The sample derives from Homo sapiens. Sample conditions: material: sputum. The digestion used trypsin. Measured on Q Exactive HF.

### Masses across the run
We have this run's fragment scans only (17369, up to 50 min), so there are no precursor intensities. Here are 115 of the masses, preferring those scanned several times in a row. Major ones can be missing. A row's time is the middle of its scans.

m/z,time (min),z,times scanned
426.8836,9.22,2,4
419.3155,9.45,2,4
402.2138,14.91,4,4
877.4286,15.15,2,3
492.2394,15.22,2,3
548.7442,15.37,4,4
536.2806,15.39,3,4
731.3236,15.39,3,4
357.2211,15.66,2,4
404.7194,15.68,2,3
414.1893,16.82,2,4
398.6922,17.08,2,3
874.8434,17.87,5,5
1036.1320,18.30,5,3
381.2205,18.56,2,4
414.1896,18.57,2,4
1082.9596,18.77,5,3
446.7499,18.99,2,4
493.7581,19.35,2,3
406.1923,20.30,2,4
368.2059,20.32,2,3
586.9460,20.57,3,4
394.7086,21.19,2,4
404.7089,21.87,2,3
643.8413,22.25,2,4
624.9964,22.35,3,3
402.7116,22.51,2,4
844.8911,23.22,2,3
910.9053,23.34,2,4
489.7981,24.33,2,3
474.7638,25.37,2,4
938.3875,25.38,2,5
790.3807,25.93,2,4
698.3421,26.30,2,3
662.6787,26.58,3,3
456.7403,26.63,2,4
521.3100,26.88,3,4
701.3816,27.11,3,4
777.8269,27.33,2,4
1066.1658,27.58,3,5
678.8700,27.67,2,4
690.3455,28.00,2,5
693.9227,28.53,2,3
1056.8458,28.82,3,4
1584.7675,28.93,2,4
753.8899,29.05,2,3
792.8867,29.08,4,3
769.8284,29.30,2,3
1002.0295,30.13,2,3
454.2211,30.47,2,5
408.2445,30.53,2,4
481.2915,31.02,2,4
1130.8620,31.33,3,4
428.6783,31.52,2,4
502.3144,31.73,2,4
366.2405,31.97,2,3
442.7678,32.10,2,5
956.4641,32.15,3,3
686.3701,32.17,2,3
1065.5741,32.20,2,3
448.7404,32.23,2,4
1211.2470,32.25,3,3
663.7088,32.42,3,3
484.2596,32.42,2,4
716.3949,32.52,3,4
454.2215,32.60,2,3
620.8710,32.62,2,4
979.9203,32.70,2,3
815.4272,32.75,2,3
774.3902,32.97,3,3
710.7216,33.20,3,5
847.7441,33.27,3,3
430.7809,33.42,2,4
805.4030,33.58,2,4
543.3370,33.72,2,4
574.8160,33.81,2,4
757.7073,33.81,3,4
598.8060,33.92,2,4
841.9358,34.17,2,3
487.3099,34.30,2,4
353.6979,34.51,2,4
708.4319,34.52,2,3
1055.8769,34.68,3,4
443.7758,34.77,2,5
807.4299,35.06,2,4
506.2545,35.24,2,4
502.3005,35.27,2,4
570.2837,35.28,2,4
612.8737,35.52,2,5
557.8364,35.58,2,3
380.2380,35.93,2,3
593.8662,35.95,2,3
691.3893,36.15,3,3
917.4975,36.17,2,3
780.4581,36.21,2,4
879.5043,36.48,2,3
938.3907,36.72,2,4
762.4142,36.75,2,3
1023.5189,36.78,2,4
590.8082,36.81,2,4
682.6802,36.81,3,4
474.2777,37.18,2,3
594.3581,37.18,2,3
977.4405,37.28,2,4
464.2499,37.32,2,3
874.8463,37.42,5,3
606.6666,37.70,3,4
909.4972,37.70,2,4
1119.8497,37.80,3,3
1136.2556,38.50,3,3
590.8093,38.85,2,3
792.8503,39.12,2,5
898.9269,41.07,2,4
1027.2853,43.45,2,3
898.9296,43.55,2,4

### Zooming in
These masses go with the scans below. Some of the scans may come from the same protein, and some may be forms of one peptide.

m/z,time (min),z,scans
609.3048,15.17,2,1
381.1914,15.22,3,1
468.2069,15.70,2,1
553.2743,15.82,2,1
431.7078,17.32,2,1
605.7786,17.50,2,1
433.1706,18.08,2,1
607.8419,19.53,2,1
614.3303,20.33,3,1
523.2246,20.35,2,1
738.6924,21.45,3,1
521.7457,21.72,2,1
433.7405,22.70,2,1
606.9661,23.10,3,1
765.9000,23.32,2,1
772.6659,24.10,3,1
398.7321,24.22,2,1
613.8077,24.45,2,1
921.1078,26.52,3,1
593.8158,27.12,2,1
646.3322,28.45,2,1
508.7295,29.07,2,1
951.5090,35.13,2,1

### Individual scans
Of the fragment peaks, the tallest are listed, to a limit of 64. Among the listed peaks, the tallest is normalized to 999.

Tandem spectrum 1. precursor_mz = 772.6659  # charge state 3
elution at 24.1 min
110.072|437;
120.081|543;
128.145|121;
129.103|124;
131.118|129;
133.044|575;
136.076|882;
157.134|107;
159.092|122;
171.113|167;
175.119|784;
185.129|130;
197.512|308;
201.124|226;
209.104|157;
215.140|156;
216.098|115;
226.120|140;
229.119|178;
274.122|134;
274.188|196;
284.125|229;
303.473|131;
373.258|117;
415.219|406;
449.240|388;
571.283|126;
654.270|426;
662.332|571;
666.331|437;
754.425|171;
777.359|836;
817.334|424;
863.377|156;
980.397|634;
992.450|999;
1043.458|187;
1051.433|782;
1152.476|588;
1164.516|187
Best match: DLAGHC(cam)YYALC(cam)SQDC(cam)Q(deam)VVR
Confidence in the match: 99%
From: Mucin-5AC (MUC5AC, P98088)
Fragment matches: 175.119 (y1) | 274.188 (y2) | 373.258 (y3) | 662.332 (y5) | 777.359 (y6) | 992.450 (y8) | 1152.476 (y9) | 229.119 (b2) | 654.270 (b6) | 817.334 (b7) | 980.397 (b8) | 1051.433 (b9) | 1164.516 (b10) | 201.124 (a2) | 157.134 (internal LA-CO) | 185.129 (internal LA) | 216.098 (internal SQ) | 274.122 (internal LC(cam)) | 110.072 (imm H) | 133.044 (imm C(cam)) | 136.076 (imm Y)

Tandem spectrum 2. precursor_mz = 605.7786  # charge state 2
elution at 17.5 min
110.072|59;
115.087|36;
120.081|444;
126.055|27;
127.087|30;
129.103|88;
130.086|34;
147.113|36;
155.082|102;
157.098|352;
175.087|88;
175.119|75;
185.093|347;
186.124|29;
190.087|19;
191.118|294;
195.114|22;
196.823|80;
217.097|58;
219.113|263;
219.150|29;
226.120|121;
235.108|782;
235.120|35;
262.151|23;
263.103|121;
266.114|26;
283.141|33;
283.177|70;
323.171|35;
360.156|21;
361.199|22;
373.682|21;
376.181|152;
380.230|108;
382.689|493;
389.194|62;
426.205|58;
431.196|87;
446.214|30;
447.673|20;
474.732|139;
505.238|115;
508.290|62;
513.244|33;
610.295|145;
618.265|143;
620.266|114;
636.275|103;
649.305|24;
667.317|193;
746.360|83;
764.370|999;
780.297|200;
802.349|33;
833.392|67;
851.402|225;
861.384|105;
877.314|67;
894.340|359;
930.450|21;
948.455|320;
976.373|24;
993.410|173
Best match: DFPSPGPHGGDK
Confidence in the match: 99%
From: Mucin-5AC (MUC5AC, P98088)
Fragment matches: 147.113 (y1) | 376.181 (y4) | 513.244 (y5) | 610.295 (y6) | 667.317 (y7) | 764.370 (y8) | 382.689 (y8++) | 851.402 (y9) | 426.205 (y9++) | 948.455 (y10) | 474.732 (y10++) | 263.103 (b2) | 360.156 (b3) | 129.103 (y1-H2O) | 130.086 (y1-NH3) | 649.305 (y7-H2O) | 746.360 (y8-H2O) | 373.682 (y8-H2O++) | 833.392 (y9-H2O) | 930.450 (y10-H2O) | 235.108 (a2) | 127.087 (internal PG-CO) | 155.082 (internal PG) | 157.098 (internal PS-CO) | 185.093 (internal PS) | 235.120 (internal PH) | 389.194 (internal PGPH) | 446.214 (internal PGPHG) | 110.072 (imm H) | 120.081 (imm F)

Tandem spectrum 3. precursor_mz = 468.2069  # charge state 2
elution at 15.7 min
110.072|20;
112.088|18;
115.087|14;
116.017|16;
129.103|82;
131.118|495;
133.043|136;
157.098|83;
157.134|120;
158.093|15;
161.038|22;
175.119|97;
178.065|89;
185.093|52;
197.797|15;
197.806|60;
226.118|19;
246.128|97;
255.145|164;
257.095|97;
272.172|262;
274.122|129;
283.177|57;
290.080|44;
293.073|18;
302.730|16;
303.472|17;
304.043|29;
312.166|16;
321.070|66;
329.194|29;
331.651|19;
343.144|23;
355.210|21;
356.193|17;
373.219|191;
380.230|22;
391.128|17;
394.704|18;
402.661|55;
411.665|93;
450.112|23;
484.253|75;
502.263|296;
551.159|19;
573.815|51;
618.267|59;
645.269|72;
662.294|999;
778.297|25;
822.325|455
Best match: LC(cam)C(cam)ETPR
Confidence in the match: 99%
From: Mucin-5AC (MUC5AC, P98088)
Fragment matches: 175.119 (y1) | 272.172 (y2) | 373.219 (y3) | 502.263 (y4) | 662.294 (y5) | 331.651 (y5++) | 822.325 (y6) | 411.665 (y6++) | 274.122 (b2) | 158.093 (y1-NH3) | 255.145 (y2-NH3) | 355.210 (y3-H2O) | 356.193 (y3-NH3) | 484.253 (y4-H2O) | 645.269 (y5-NH3) | 402.661 (y6-H2O++) | 246.128 (a2) | 290.080 (internal C(cam)E) | 293.073 (internal C(cam)C(cam)-CO) | 321.070 (internal C(cam)C(cam)) | 391.128 (internal C(cam)ET) | 450.112 (internal C(cam)C(cam)E) | 551.159 (internal C(cam)C(cam)ET) | 112.088 (imm R-NH3) | 133.043 (imm C(cam))

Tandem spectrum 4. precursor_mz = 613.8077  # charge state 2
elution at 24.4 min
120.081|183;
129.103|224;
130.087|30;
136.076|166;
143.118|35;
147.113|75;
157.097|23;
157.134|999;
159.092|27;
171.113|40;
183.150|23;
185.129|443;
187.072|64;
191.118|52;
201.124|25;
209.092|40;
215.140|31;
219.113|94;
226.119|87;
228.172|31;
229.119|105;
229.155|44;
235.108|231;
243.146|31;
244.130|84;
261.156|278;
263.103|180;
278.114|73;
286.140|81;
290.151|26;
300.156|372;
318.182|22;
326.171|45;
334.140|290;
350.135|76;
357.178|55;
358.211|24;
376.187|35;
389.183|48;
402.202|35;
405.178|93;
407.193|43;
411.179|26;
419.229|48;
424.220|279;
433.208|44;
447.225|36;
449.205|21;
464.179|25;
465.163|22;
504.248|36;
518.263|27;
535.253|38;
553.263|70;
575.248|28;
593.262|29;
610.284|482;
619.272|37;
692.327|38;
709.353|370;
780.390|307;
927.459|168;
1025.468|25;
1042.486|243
Best match: ALDFAVGEYNK
Confidence in the match: 99%
From: Cystatin-C (CST3, P01034)
Fragment matches: 147.113 (y1) | 261.156 (y2) | 424.220 (y3) | 553.263 (y4) | 610.284 (y5) | 709.353 (y6) | 780.390 (y7) | 927.459 (y8) | 1042.486 (y9) | 185.129 (b2) | 300.156 (b3) | 447.225 (b4) | 518.263 (b5) | 129.103 (y1-H2O) | 130.087 (y1-NH3) | 243.146 (y2-H2O) | 244.130 (y2-NH3) | 407.193 (y3-NH3) | 535.253 (y4-H2O) | 593.262 (y5-NH3) | 692.327 (y6-NH3) | 1025.468 (y9-NH3) | 157.134 (a2) | 419.229 (a4) | 143.118 (internal AV-CO) | 157.097 (internal VG) | 171.113 (internal AV) | 187.072 (internal GE) | 191.118 (internal FA-CO) | 201.124 (internal LD-CO) | 219.113 (internal FA) | 229.119 (internal LD) | 235.108 (internal DF-CO) | 263.103 (internal DF) | 278.114 (internal YN) | 286.140 (internal VGE) | 318.182 (internal FAV) | 334.140 (internal DFA) | 350.135 (internal GEY) | 357.178 (internal AVGE) | 376.187 (internal LDF) | 433.208 (internal DFAV) | 449.205 (internal VGEY) | 464.179 (internal GEYN) | 120.081 (imm F) | 136.076 (imm Y)

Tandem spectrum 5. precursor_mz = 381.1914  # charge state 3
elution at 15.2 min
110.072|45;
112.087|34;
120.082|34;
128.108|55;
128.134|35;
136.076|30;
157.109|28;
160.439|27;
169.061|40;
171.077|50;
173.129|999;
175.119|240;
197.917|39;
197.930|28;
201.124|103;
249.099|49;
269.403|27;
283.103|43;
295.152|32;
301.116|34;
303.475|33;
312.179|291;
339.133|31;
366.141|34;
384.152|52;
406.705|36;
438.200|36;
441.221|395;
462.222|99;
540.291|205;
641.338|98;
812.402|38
Best match: SLEGNTVEHR
Confidence in the match: 99%
From: Mucin-5AC (MUC5AC, P98088)
Fragment matches: 175.119 (y1) | 312.179 (y2) | 441.221 (y3) | 540.291 (y4) | 641.338 (y5) | 812.402 (y7) | 406.705 (y7++) | 201.124 (b2) | 157.109 (y1-H2O) | 295.152 (y2-NH3) | 462.222 (y8-H2O++) | 173.129 (a2) | 283.103 (internal EGN-H2O) | 301.116 (internal EGN) | 110.072 (imm H) | 112.087 (imm R-NH3)

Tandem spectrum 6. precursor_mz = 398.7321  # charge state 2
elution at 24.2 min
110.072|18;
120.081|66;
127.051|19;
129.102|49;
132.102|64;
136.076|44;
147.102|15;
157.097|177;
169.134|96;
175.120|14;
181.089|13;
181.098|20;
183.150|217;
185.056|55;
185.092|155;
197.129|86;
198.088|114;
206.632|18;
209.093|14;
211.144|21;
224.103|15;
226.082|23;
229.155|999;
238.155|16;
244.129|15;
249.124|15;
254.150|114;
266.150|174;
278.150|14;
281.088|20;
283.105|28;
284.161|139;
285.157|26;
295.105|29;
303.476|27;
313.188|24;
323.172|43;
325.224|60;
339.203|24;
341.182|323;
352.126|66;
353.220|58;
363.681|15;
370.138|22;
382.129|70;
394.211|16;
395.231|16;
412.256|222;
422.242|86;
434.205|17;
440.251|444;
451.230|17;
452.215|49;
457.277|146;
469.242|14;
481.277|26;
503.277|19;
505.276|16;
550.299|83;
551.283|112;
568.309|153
Best match: SPVGVQPI
Confidence in the match: 99%
From: Haptoglobin (HP, P00738) (or a close relative)
Fragment matches: 132.102 (y1) | 229.155 (y2) | 185.092 (b2) | 284.161 (b3) | 341.182 (b4) | 440.251 (b5) | 568.309 (b6) | 211.144 (y2-H2O) | 339.203 (y3-H2O) | 266.150 (b3-H2O) | 323.172 (b4-H2O) | 422.242 (b5-H2O) | 550.299 (b6-H2O) | 551.283 (b6-NH3) | 157.097 (a2) | 313.188 (a4) | 412.256 (a5) | 169.134 (internal PV-CO) | 197.129 (internal PV) | 254.150 (internal PVG) | 285.157 (internal GVQ) | 353.220 (internal PVGV) | 481.277 (internal PVGVQ)

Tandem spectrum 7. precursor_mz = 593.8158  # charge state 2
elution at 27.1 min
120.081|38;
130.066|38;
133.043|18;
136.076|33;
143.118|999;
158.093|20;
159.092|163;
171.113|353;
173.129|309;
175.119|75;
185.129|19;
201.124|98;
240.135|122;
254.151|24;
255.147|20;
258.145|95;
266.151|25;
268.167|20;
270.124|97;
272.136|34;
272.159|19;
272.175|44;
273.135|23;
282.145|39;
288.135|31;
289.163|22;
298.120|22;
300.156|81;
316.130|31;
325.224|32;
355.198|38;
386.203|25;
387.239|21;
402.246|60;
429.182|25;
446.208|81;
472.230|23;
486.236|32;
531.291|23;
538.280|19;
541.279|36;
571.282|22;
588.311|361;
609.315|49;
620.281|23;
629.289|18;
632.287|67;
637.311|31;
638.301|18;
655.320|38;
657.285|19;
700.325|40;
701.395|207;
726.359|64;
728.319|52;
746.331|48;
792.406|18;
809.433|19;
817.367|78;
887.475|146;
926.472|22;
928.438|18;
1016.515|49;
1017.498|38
Best match: GLEWVAEIRN
Confidence in the match: 99%
Fragment matches: 289.163 (y2) | 402.246 (y3) | 531.291 (y4) | 701.395 (y6) | 887.475 (y7) | 1016.515 (y8) | 171.113 (b2) | 300.156 (b3) | 486.236 (b4) | 272.136 (y2-NH3) | 282.145 (b3-H2O) | 143.118 (a2) | 272.159 (a3) | 288.135 (internal EW-CO) | 298.120 (internal EW-H2O) | 316.130 (internal EW) | 159.092 (imm W)

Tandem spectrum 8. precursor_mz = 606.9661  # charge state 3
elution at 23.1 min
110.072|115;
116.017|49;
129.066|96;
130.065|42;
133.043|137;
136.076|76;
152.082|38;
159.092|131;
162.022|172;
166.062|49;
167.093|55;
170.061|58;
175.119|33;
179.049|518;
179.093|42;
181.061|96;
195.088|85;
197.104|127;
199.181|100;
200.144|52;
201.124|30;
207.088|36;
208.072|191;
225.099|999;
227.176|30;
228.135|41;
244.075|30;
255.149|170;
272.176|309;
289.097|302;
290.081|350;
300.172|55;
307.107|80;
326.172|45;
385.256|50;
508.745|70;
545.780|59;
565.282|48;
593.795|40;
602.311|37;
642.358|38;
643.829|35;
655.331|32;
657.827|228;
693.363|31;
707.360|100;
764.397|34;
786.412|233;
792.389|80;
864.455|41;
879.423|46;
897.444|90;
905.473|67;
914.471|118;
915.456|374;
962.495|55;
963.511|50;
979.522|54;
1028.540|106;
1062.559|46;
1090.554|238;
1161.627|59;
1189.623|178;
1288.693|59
Best match: SHPEVSIEHLGQVVQC(cam)
Confidence in the match: 99%
From: Mucin-5AC (MUC5AC, P98088)
Fragment matches: 179.049 (y1) | 307.107 (y2) | 225.099 (b2) | 879.423 (b8) | 508.745 (b9++) | 565.282 (b10++) | 593.795 (b11++) | 657.827 (b12++) | 707.360 (b13++) | 289.097 (y2-H2O) | 290.081 (y2-NH3) | 207.088 (b2-H2O) | 197.104 (a2) | 326.172 (internal PEV) | 655.331 (internal PEVSIE) | 110.072 (imm H) | 133.043 (imm C(cam))

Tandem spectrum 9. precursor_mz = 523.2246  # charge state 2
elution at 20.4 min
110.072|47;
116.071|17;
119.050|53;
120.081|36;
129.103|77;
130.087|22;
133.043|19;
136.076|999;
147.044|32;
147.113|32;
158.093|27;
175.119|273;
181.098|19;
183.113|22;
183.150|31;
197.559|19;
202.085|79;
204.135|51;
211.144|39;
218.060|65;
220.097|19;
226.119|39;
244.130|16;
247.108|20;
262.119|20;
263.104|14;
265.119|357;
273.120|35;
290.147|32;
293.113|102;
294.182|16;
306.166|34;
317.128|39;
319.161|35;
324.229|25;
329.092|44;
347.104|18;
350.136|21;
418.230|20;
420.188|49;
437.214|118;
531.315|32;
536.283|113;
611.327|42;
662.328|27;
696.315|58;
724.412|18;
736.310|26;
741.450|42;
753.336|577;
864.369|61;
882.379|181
Best match: YEGC(cam)VFDR
Confidence in the match: 99%
From: Mucin-5AC (MUC5AC, P98088)
Fragment matches: 175.119 (y1) | 290.147 (y2) | 437.214 (y3) | 536.283 (y4) | 696.315 (y5) | 753.336 (y6) | 882.379 (y7) | 293.113 (b2) | 350.136 (b3) | 158.093 (y1-NH3) | 273.120 (y2-NH3) | 420.188 (y3-NH3) | 736.310 (y6-NH3) | 864.369 (y7-H2O) | 265.119 (a2) | 218.060 (internal GC(cam)) | 263.104 (internal FD) | 317.128 (internal GC(cam)V) | 329.092 (internal EGC(cam)-H2O) | 347.104 (internal EGC(cam)) | 120.081 (imm F) | 133.043 (imm C(cam)) | 136.076 (imm Y)

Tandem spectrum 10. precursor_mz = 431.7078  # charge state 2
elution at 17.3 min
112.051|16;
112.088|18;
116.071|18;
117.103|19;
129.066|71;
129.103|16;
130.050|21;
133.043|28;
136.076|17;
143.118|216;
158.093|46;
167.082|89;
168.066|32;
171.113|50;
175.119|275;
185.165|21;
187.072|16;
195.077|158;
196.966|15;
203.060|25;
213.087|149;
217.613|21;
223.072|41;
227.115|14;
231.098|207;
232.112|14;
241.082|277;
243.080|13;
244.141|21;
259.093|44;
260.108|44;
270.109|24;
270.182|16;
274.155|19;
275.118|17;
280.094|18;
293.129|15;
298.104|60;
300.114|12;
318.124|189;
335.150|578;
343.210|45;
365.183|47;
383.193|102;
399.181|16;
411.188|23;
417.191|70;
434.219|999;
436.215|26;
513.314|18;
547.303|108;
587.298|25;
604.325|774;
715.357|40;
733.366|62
Best match: EEGLVC(cam)R
Confidence in the match: 99%
From: Mucin-5AC (MUC5AC, P98088)
Fragment matches: 175.119 (y1) | 335.150 (y2) | 434.219 (y3) | 547.303 (y4) | 274.155 (y4++) | 604.325 (y5) | 733.366 (y6) | 259.093 (b2) | 158.093 (y1-NH3) | 318.124 (y2-NH3) | 417.191 (y3-NH3) | 587.298 (y5-NH3) | 715.357 (y6-H2O) | 241.082 (b2-H2O) | 298.104 (b3-H2O) | 411.188 (b4-H2O) | 231.098 (a2) | 143.118 (internal GL-CO) | 171.113 (internal GL) | 187.072 (internal EG) | 232.112 (internal VC(cam)-CO) | 260.108 (internal VC(cam)) | 270.182 (internal GLV) | 112.088 (imm R-NH3) | 133.043 (imm C(cam))

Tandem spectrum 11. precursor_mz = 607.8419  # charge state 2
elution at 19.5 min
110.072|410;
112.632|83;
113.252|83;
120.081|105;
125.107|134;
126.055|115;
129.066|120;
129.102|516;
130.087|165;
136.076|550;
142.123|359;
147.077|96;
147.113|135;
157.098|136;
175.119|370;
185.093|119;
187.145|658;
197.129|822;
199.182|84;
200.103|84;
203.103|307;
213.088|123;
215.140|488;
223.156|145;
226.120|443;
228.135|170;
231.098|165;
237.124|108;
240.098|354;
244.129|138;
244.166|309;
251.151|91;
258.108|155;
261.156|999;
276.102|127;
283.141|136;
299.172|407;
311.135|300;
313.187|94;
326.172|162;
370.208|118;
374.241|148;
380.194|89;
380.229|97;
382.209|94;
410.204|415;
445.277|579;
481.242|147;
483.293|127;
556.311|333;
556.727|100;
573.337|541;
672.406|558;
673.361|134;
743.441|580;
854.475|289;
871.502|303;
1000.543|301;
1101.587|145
Best match: LTEQAVQAINK
Confidence in the match: 99%
From: Serine/threonine-protein phosphatase CPPED1 (CPPED1, Q9BRF8)
Fragment matches: 147.113 (y1) | 261.156 (y2) | 374.241 (y3) | 445.277 (y4) | 573.337 (y5) | 672.406 (y6) | 743.441 (y7) | 871.502 (y8) | 1000.543 (y9) | 1101.587 (y10) | 215.140 (b2) | 129.102 (y1-H2O) | 130.087 (y1-NH3) | 244.129 (y2-NH3) | 556.311 (y5-NH3) | 854.475 (y8-NH3) | 197.129 (b2-H2O) | 326.172 (b3-H2O) | 187.145 (a2) | 200.103 (internal QA) | 203.103 (internal TE-CO) | 213.088 (internal TE-H2O) | 228.135 (internal VQ) | 231.098 (internal TE) | 240.098 (internal EQ-H2O) | 258.108 (internal EQ) | 299.172 (internal QAV) | 313.187 (internal QAI) | 370.208 (internal AVQA)

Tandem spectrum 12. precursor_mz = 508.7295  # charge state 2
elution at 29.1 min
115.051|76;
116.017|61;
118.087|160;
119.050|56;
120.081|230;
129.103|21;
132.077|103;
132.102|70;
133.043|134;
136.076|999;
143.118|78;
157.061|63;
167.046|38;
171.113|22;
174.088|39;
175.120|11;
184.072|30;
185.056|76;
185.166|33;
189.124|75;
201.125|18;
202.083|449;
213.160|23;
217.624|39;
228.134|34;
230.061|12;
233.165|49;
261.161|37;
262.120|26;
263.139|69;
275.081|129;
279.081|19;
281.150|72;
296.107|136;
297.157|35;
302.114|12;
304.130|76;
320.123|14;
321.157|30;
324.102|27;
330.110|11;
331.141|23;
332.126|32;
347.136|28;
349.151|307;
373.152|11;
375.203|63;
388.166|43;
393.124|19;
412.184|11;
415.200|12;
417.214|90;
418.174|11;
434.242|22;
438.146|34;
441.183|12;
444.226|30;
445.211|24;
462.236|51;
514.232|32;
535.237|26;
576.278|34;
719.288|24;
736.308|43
Best match: SNFLNC(cam)YV
Confidence in the match: 99%
From: Beta-2-microglobulin (B2M, P61769)
Fragment matches: 118.087 (y1) | 281.150 (y2) | 441.183 (y3) | 202.083 (b2) | 349.151 (b3) | 462.236 (b4) | 576.278 (b5) | 736.308 (b6) | 263.139 (y2-H2O) | 184.072 (b2-H2O) | 185.056 (b2-NH3) | 331.141 (b3-H2O) | 332.126 (b3-NH3) | 444.226 (b4-H2O) | 445.211 (b4-NH3) | 719.288 (b6-NH3) | 174.088 (a2) | 321.157 (a3) | 434.242 (a4) | 228.134 (internal LN) | 233.165 (internal FL-CO) | 261.161 (internal FL) | 262.120 (internal NF) | 275.081 (internal NC(cam)) | 296.107 (internal C(cam)Y-CO) | 324.102 (internal C(cam)Y) | 375.203 (internal NFL) | 388.166 (internal LNC(cam)) | 438.146 (internal NC(cam)Y) | 535.237 (internal FLNC(cam)) | 120.081 (imm F) | 133.043 (imm C(cam)) | 136.076 (imm Y)

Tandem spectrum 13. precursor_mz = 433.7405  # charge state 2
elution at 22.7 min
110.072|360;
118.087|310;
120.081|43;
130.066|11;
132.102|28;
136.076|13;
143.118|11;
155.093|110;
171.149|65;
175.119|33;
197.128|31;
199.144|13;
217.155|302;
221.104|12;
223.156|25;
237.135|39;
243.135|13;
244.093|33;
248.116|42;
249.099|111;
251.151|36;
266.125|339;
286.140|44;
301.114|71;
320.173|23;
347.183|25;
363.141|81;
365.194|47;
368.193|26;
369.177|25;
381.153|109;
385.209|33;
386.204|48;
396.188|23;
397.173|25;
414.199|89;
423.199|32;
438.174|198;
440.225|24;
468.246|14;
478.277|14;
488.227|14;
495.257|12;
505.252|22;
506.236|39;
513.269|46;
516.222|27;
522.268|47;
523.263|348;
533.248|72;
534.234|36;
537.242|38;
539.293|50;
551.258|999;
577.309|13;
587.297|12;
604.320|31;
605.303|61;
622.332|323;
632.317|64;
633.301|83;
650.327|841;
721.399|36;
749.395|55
Best match: HQDGLVVV
Confidence in the match: 99%
From: Mucin-5AC (MUC5AC, P98088)
Fragment matches: 118.087 (y1) | 217.155 (y2) | 266.125 (b2) | 381.153 (b3) | 438.174 (b4) | 551.258 (b5) | 650.327 (b6) | 749.395 (b7) | 199.144 (y2-H2O) | 248.116 (b2-H2O) | 249.099 (b2-NH3) | 363.141 (b3-H2O) | 533.248 (b5-H2O) | 534.234 (b5-NH3) | 632.317 (b6-H2O) | 633.301 (b6-NH3) | 523.263 (a5) | 622.332 (a6) | 721.399 (a7) | 244.093 (internal QD) | 286.140 (internal DGL) | 301.114 (internal QDG) | 385.209 (internal DGLV) | 414.199 (internal QDGL) | 110.072 (imm H)

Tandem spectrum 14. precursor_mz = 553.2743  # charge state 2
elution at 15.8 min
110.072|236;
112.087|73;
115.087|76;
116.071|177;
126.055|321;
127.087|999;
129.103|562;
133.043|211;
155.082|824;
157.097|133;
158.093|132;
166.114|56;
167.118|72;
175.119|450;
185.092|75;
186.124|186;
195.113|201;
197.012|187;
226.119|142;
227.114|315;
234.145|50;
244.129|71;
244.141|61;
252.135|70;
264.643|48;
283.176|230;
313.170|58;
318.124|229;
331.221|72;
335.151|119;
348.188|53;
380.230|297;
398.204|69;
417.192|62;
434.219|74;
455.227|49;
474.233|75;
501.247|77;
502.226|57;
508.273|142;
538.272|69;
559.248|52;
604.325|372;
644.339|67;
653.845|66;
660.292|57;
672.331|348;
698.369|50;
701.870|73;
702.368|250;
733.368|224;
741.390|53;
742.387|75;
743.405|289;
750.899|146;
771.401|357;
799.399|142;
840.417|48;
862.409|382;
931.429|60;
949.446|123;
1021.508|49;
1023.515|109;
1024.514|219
Relative to scan 10, this peptide measures about 243.13 Da heavier. The peaks in common include that scan's y1, y2, y3, y5 and y6. Shifted by that mass: that scan's b2 to 502.226 (b4 here).
Best match: SREEGLVC(cam)R
Confidence in the match: 99%
From: Mucin-5AC (MUC5AC, P98088)
Fragment matches: 175.119 (y1) | 335.151 (y2) | 434.219 (y3) | 604.325 (y5) | 733.368 (y6) | 862.409 (y7) | 244.141 (b2) | 502.226 (b4) | 559.248 (b5) | 672.331 (b6) | 771.401 (b7) | 931.429 (b8) | 158.093 (y1-NH3) | 318.124 (y2-NH3) | 417.192 (y3-NH3) | 501.247 (y8-NH3++) | 227.114 (b2-NH3) | 474.233 (a4) | 644.339 (a6) | 743.405 (a7) | 112.087 (imm R-NH3) | 133.043 (imm C(cam))

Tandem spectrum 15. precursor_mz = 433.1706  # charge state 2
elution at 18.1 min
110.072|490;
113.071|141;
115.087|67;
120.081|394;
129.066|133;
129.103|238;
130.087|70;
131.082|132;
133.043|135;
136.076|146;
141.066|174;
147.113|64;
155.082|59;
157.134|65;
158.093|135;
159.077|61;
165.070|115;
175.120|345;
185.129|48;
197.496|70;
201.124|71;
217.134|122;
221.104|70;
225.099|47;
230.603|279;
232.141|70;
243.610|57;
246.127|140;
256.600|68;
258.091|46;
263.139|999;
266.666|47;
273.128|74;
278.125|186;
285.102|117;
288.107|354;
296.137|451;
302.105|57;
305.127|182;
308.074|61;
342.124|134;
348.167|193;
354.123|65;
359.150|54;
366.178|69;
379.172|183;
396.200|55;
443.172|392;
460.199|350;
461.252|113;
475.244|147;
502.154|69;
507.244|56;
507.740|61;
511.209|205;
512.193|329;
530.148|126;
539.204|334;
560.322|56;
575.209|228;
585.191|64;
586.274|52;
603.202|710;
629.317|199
Best match: TGHM(ox)C(cam)PF
Confidence in the match: 85%
From: Mucin-5AC (MUC5AC, P98088)
Fragment matches: 263.139 (y2) | 159.077 (b2) | 296.137 (b3) | 443.172 (b4) | 603.202 (b5) | 302.105 (b5++) | 141.066 (b2-H2O) | 278.125 (b3-H2O) | 379.172 (b4-CH4SO) | 539.204 (b5-CH4SO) | 585.191 (b5-H2O) | 131.082 (a2) | 575.209 (a5) | 342.124 (internal GHM(ox)) | 502.154 (internal GHM(ox)C(cam)) | 110.072 (imm H) | 120.081 (imm F) | 133.043 (imm C(cam))

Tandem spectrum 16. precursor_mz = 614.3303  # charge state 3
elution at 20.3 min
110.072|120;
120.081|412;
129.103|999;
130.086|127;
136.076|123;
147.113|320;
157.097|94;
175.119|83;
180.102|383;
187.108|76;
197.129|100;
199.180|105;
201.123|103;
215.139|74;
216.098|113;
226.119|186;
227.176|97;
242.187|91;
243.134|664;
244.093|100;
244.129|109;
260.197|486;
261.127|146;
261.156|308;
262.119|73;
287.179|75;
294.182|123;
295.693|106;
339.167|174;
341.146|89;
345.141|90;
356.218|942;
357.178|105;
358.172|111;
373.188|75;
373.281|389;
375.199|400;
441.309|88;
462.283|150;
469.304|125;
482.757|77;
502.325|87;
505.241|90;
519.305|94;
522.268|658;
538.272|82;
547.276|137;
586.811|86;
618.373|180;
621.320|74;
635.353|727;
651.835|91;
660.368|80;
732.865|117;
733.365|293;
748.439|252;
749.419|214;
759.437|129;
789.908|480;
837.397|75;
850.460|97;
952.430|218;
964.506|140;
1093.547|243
Best match: KPVHGVMTNEIIFNNK
Confidence in the match: 99%
From: Mucin-5AC (MUC5AC, P98088)
Fragment matches: 147.113 (y1) | 261.156 (y2) | 375.199 (y3) | 522.268 (y4) | 635.353 (y5) | 748.439 (y6) | 462.283 (b4) | 519.305 (b5) | 618.373 (b6) | 749.419 (b7) | 850.460 (b8) | 964.506 (b9) | 482.757 (b9++) | 1093.547 (b10) | 547.276 (b10++) | 660.368 (b12++) | 129.103 (y1-H2O) | 130.086 (y1-NH3) | 244.129 (y2-NH3) | 358.172 (y3-NH3) | 505.241 (y4-NH3) | 538.272 (b10-H2O++) | 339.167 (internal NEI-H2O) | 345.141 (internal TNE) | 356.218 (internal EII) | 357.178 (internal NEI) | 621.320 (internal PVHGVM) | 110.072 (imm H) | 120.081 (imm F)

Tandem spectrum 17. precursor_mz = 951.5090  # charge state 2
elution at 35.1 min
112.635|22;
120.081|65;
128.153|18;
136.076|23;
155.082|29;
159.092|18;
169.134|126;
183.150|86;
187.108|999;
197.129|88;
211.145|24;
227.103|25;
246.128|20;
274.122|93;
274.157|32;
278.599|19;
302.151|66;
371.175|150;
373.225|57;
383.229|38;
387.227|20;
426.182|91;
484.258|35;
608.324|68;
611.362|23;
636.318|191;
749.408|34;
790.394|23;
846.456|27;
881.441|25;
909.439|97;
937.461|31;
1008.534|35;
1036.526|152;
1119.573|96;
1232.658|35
Best match: LC(cam)PLPPAC(cam)PLPGFVPVPA
Confidence in the match: 85%
From: Mucin-5AC (MUC5AC, P98088)
Fragment matches: 187.108 (y2) | 383.229 (y4) | 274.122 (b2) | 371.175 (b3) | 484.258 (b4) | 749.408 (b7) | 909.439 (b8) | 1119.573 (b10) | 246.128 (a2) | 881.441 (a8) | 155.082 (internal PG) | 169.134 (internal VP-CO) | 183.150 (internal PL-CO) | 197.129 (internal VP) | 211.145 (internal PL) | 302.151 (internal PGF) | 426.182 (internal PPAC(cam)) | 636.318 (internal PLPPAC(cam)) | 120.081 (imm F)

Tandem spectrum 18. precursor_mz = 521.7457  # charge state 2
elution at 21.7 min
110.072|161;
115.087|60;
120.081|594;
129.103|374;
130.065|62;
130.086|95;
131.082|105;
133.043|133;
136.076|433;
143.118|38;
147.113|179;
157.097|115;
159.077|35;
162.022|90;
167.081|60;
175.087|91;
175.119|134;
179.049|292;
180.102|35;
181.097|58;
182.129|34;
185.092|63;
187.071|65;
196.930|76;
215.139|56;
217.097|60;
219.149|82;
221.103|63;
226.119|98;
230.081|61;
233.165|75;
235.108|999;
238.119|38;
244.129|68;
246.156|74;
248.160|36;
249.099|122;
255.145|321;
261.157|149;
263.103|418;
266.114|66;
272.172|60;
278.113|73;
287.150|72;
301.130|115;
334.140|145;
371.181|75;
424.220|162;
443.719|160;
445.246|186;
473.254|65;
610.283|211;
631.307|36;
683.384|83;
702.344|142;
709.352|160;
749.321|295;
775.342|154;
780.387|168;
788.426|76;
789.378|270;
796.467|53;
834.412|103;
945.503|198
Relative to scan 4, the neutral mass is about 184.12 Da lighter. Shared peaks include scan 4's y1, y2, y3, y5, y6 and y7. Moved by the same mass: scan 4's b4 to 263.103 (b2 here), b5 to 334.140 (b3 here).
Best match: DFAVGEYNK
Confidence in the match: 99%
From: Cystatin-C (CST3, P01034)
Fragment matches: 147.113 (y1) | 261.157 (y2) | 424.220 (y3) | 610.283 (y5) | 709.352 (y6) | 780.387 (y7) | 263.103 (b2) | 334.140 (b3) | 129.103 (y1-H2O) | 130.086 (y1-NH3) | 244.129 (y2-NH3) | 235.108 (a2) | 157.097 (internal VG) | 159.077 (internal GE-CO) | 187.071 (internal GE) | 278.113 (internal YN) | 120.081 (imm F) | 136.076 (imm Y)

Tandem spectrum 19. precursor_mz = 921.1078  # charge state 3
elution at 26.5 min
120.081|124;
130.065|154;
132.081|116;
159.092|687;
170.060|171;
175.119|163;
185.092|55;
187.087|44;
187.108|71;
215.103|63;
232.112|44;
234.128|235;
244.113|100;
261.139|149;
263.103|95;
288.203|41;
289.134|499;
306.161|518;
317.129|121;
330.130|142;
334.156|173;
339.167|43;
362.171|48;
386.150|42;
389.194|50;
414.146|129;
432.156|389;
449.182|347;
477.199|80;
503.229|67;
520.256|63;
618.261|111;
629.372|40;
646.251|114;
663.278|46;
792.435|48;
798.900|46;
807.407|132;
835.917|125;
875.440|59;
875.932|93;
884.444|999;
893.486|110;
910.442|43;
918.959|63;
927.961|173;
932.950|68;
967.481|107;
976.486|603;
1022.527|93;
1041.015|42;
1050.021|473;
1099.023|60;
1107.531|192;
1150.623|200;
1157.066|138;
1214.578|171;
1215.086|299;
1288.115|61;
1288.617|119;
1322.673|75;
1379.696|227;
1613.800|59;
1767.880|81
Best match: WFDVDFPSPGPHGGDKETYNNIIR
Confidence in the match: 99%
From: Mucin-5AC (MUC5AC, P98088)
Fragment matches: 175.119 (y1) | 288.203 (y2) | 629.372 (y5) | 792.435 (y6) | 893.486 (y7) | 1022.527 (y8) | 1150.623 (y9) | 1322.673 (y11) | 1379.696 (y12) | 1613.800 (y14) | 807.407 (y14++) | 835.917 (y15++) | 1767.880 (y16) | 884.444 (y16++) | 927.961 (y17++) | 976.486 (y18++) | 1050.021 (y19++) | 1107.531 (y20++) | 1157.066 (y21++) | 1214.578 (y22++) | 1288.115 (y23++) | 334.156 (b2) | 449.182 (b3) | 663.278 (b5) | 798.900 (y14-NH3++) | 875.440 (y16-H2O++) | 875.932 (y16-NH3++) | 918.959 (y17-H2O++) | 967.481 (y18-H2O++) | 1041.015 (y19-H2O++) | 1099.023 (y20-NH3++) | 306.161 (a2) | 185.092 (internal PS) | 187.108 (internal DV-CO) | 215.103 (internal DV) | 263.103 (internal FD) | 330.130 (internal DVD) | 339.167 (internal PSPG) | 362.171 (internal FDV) | 389.194 (internal PGPH) | 477.199 (internal FDVD) | 120.081 (imm F) | 159.092 (imm W) | 1215.086 (y22++ isotope) | 1288.617 (y23++ isotope)

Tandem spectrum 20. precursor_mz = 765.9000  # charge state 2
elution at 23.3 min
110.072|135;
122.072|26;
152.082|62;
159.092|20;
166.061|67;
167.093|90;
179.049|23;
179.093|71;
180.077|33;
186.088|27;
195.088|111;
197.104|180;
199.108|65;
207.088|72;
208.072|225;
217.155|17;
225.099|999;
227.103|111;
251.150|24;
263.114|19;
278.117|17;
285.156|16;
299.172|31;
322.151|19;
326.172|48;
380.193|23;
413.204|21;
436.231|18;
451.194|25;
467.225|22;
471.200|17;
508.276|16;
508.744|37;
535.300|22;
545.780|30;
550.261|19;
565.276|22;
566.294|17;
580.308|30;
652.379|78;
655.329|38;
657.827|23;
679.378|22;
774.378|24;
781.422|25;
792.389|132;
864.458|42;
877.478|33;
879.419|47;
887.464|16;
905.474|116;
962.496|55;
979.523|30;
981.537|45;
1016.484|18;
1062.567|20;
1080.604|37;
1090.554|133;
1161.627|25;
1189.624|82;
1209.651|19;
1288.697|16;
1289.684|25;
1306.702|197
Against scan 8, this peptide measures about 288.09 Da lighter. The peaks in common include scan 8's b2, b8, b9++ and b12++.
Best match: SHPEVSIEHLGQVV
Confidence in the match: 99%
From: Mucin-5AC (MUC5AC, P98088)
Fragment matches: 217.155 (y2) | 652.379 (y6) | 781.422 (y7) | 981.537 (y9) | 1080.604 (y10) | 1209.651 (y11) | 1306.702 (y12) | 225.099 (b2) | 322.151 (b3) | 451.194 (b4) | 550.261 (b5) | 879.419 (b8) | 1016.484 (b9) | 508.744 (b9++) | 657.827 (b12++) | 877.478 (y8-NH3) | 1288.697 (y12-H2O) | 1289.684 (y12-NH3) | 207.088 (b2-H2O) | 197.104 (a2) | 186.088 (internal GQ) | 199.108 (internal PE-CO) | 227.103 (internal PE) | 251.150 (internal HL) | 285.156 (internal GQV) | 299.172 (internal LGQ) | 326.172 (internal PEV) | 380.193 (internal IEH) | 413.204 (internal PEVS) | 436.231 (internal HLGQ) | 467.225 (internal SIEH) | 655.329 (internal PEVSIE) | 110.072 (imm H)

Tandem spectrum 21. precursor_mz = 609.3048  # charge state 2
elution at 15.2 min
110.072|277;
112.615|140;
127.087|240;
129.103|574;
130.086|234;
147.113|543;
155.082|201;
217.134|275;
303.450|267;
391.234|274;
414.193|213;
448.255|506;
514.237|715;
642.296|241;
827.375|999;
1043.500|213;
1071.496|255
Best match: RNQDQQGPFK
Confidence in the match: 99%
From: Mucin-5AC (MUC5AC, P98088)
Fragment matches: 147.113 (y1) | 391.234 (y3) | 448.255 (y4) | 514.237 (b4) | 642.296 (b5) | 827.375 (b7) | 414.193 (b7++) | 1071.496 (b9) | 129.103 (y1-H2O) | 130.086 (y1-NH3) | 1043.500 (a9) | 127.087 (internal GP-CO) | 155.082 (internal GP)

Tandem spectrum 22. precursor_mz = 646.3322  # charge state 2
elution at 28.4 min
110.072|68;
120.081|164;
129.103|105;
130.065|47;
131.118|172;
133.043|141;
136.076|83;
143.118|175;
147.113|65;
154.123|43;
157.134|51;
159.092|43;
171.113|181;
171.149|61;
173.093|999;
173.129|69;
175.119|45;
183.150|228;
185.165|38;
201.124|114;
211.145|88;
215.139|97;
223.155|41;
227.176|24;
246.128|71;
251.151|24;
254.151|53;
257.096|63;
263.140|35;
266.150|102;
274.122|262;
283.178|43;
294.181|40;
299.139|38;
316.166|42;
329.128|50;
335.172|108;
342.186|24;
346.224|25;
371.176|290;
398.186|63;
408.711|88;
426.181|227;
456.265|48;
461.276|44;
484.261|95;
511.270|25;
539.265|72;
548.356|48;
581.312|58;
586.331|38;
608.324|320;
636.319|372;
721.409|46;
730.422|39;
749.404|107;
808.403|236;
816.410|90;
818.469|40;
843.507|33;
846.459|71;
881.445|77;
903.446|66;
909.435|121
Against scan 17, this peptide measures about 610.35 Da lighter. Shared peaks include scan 17's b2, b3, b4, b7 and b8.
Best match: LC(cam)PLPPAC(cam)PLPG
Confidence in the match: 99%
From: Mucin-5AC (MUC5AC, P98088)
Fragment matches: 173.093 (y2) | 808.403 (y8) | 274.122 (b2) | 371.176 (b3) | 484.261 (b4) | 581.312 (b5) | 749.404 (b7) | 909.435 (b8) | 246.128 (a2) | 456.265 (a4) | 721.409 (a7) | 881.445 (a8) | 266.150 (internal PPA) | 329.128 (internal PAC(cam)) | 426.181 (internal PPAC(cam)) | 539.265 (internal PAC(cam)PL) | 636.319 (internal PLPPAC(cam)) | 133.043 (imm C(cam))

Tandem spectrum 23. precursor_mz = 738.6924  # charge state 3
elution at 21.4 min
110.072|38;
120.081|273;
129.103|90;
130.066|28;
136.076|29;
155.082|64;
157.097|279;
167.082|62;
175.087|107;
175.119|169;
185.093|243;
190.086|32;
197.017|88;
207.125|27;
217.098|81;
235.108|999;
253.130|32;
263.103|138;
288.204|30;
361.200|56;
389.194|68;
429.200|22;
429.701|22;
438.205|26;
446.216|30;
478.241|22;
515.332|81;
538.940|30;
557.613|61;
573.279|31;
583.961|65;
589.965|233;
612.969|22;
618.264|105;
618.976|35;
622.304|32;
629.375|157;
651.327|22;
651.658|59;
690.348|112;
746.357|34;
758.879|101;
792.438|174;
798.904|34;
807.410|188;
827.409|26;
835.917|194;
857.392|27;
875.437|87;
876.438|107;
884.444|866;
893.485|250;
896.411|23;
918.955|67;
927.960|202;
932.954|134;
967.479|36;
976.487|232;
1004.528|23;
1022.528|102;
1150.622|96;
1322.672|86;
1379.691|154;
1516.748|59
Relative to scan 19, the neutral mass is about 547.25 Da lighter. Shared peaks include that scan's y9, y11, y12, y14++, y15++, y16++, y17++ and y18++.
Best match: DFPSPGPHGGDKETYNNIIR
Confidence in the match: 99%
From: Mucin-5AC (MUC5AC, P98088)
Fragment matches: 175.119 (y1) | 288.204 (y2) | 515.332 (y4) | 629.375 (y5) | 792.438 (y6) | 893.485 (y7) | 1022.528 (y8) | 1150.622 (y9) | 1322.672 (y11) | 1379.691 (y12) | 690.348 (y12++) | 1516.748 (y13) | 758.879 (y13++) | 807.410 (y14++) | 835.917 (y15++) | 884.444 (y16++) | 927.960 (y17++) | 618.976 (y17+++) | 976.487 (y18++) | 651.327 (y18+++) | 263.103 (b2) | 827.409 (y15-NH3++) | 875.437 (y16-H2O++) | 918.955 (y17-H2O++) | 967.479 (y18-H2O++) | 235.108 (a2) | 155.082 (internal PG) | 157.097 (internal PS-CO) | 167.082 (internal PS-H2O) | 185.093 (internal PS) | 389.194 (internal PGPH) | 446.216 (internal PGPHG) | 573.279 (internal PSPGPH) | 110.072 (imm H) | 120.081 (imm F) | 136.076 (imm Y)

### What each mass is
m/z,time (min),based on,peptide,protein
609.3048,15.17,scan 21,RNQDQQGPFK,MUC5AC
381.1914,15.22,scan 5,SLEGNTVEHR,MUC5AC
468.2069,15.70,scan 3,LC(cam)C(cam)ETPR,MUC5AC
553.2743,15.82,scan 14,SREEGLVC(cam)R,MUC5AC
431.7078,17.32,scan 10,EEGLVC(cam)R,MUC5AC
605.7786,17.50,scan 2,DFPSPGPHGGDK,MUC5AC
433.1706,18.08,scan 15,TGHM(ox)C(cam)PF,MUC5AC
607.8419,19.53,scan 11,LTEQAVQAINK,CPPED1
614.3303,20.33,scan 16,KPVHGVMTNEIIFNNK,MUC5AC
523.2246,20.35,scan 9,YEGC(cam)VFDR,MUC5AC
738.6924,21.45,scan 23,DFPSPGPHGGDKETYNNIIR,MUC5AC
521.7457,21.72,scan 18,DFAVGEYNK,CST3
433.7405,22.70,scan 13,HQDGLVVV,MUC5AC
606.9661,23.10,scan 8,SHPEVSIEHLGQVVQC(cam),MUC5AC
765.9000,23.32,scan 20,SHPEVSIEHLGQVV,MUC5AC
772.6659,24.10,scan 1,DLAGHC(cam)YYALC(cam)SQDC(cam)Q(deam)VVR,MUC5AC
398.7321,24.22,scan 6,SPVGVQPI,HP (or a close relative)
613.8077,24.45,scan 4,ALDFAVGEYNK,CST3
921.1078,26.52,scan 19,WFDVDFPSPGPHGGDKETYNNIIR,MUC5AC
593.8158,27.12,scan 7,GLEWVAEIRN,-
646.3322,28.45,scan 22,LC(cam)PLPPAC(cam)PLPG,MUC5AC
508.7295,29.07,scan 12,SNFLNC(cam)YV,B2M
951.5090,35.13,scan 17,LC(cam)PLPPAC(cam)PLPGFVPVPA,MUC5AC

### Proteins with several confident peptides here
- Scans 1, 2, 3, 5, 8, 9, 10, 13, 14, 15, 16, 17, 19, 20, 21, 22 and 23: 17 peptides of Mucin-5AC (MUC5AC, P98088). These scans cover residues 1752-1775, 1796-1829, 1839-1845, 4802-4820, 4993-5008, 5168-5175, 5208-5214, 5314-5331, 5485-5492 and 5569-5578 of its 5654 residues.
- Scans 4 and 18: 2 peptides of Cystatin-C (CST3, P01034). These scans cover residues 52-62 of its 146 residues.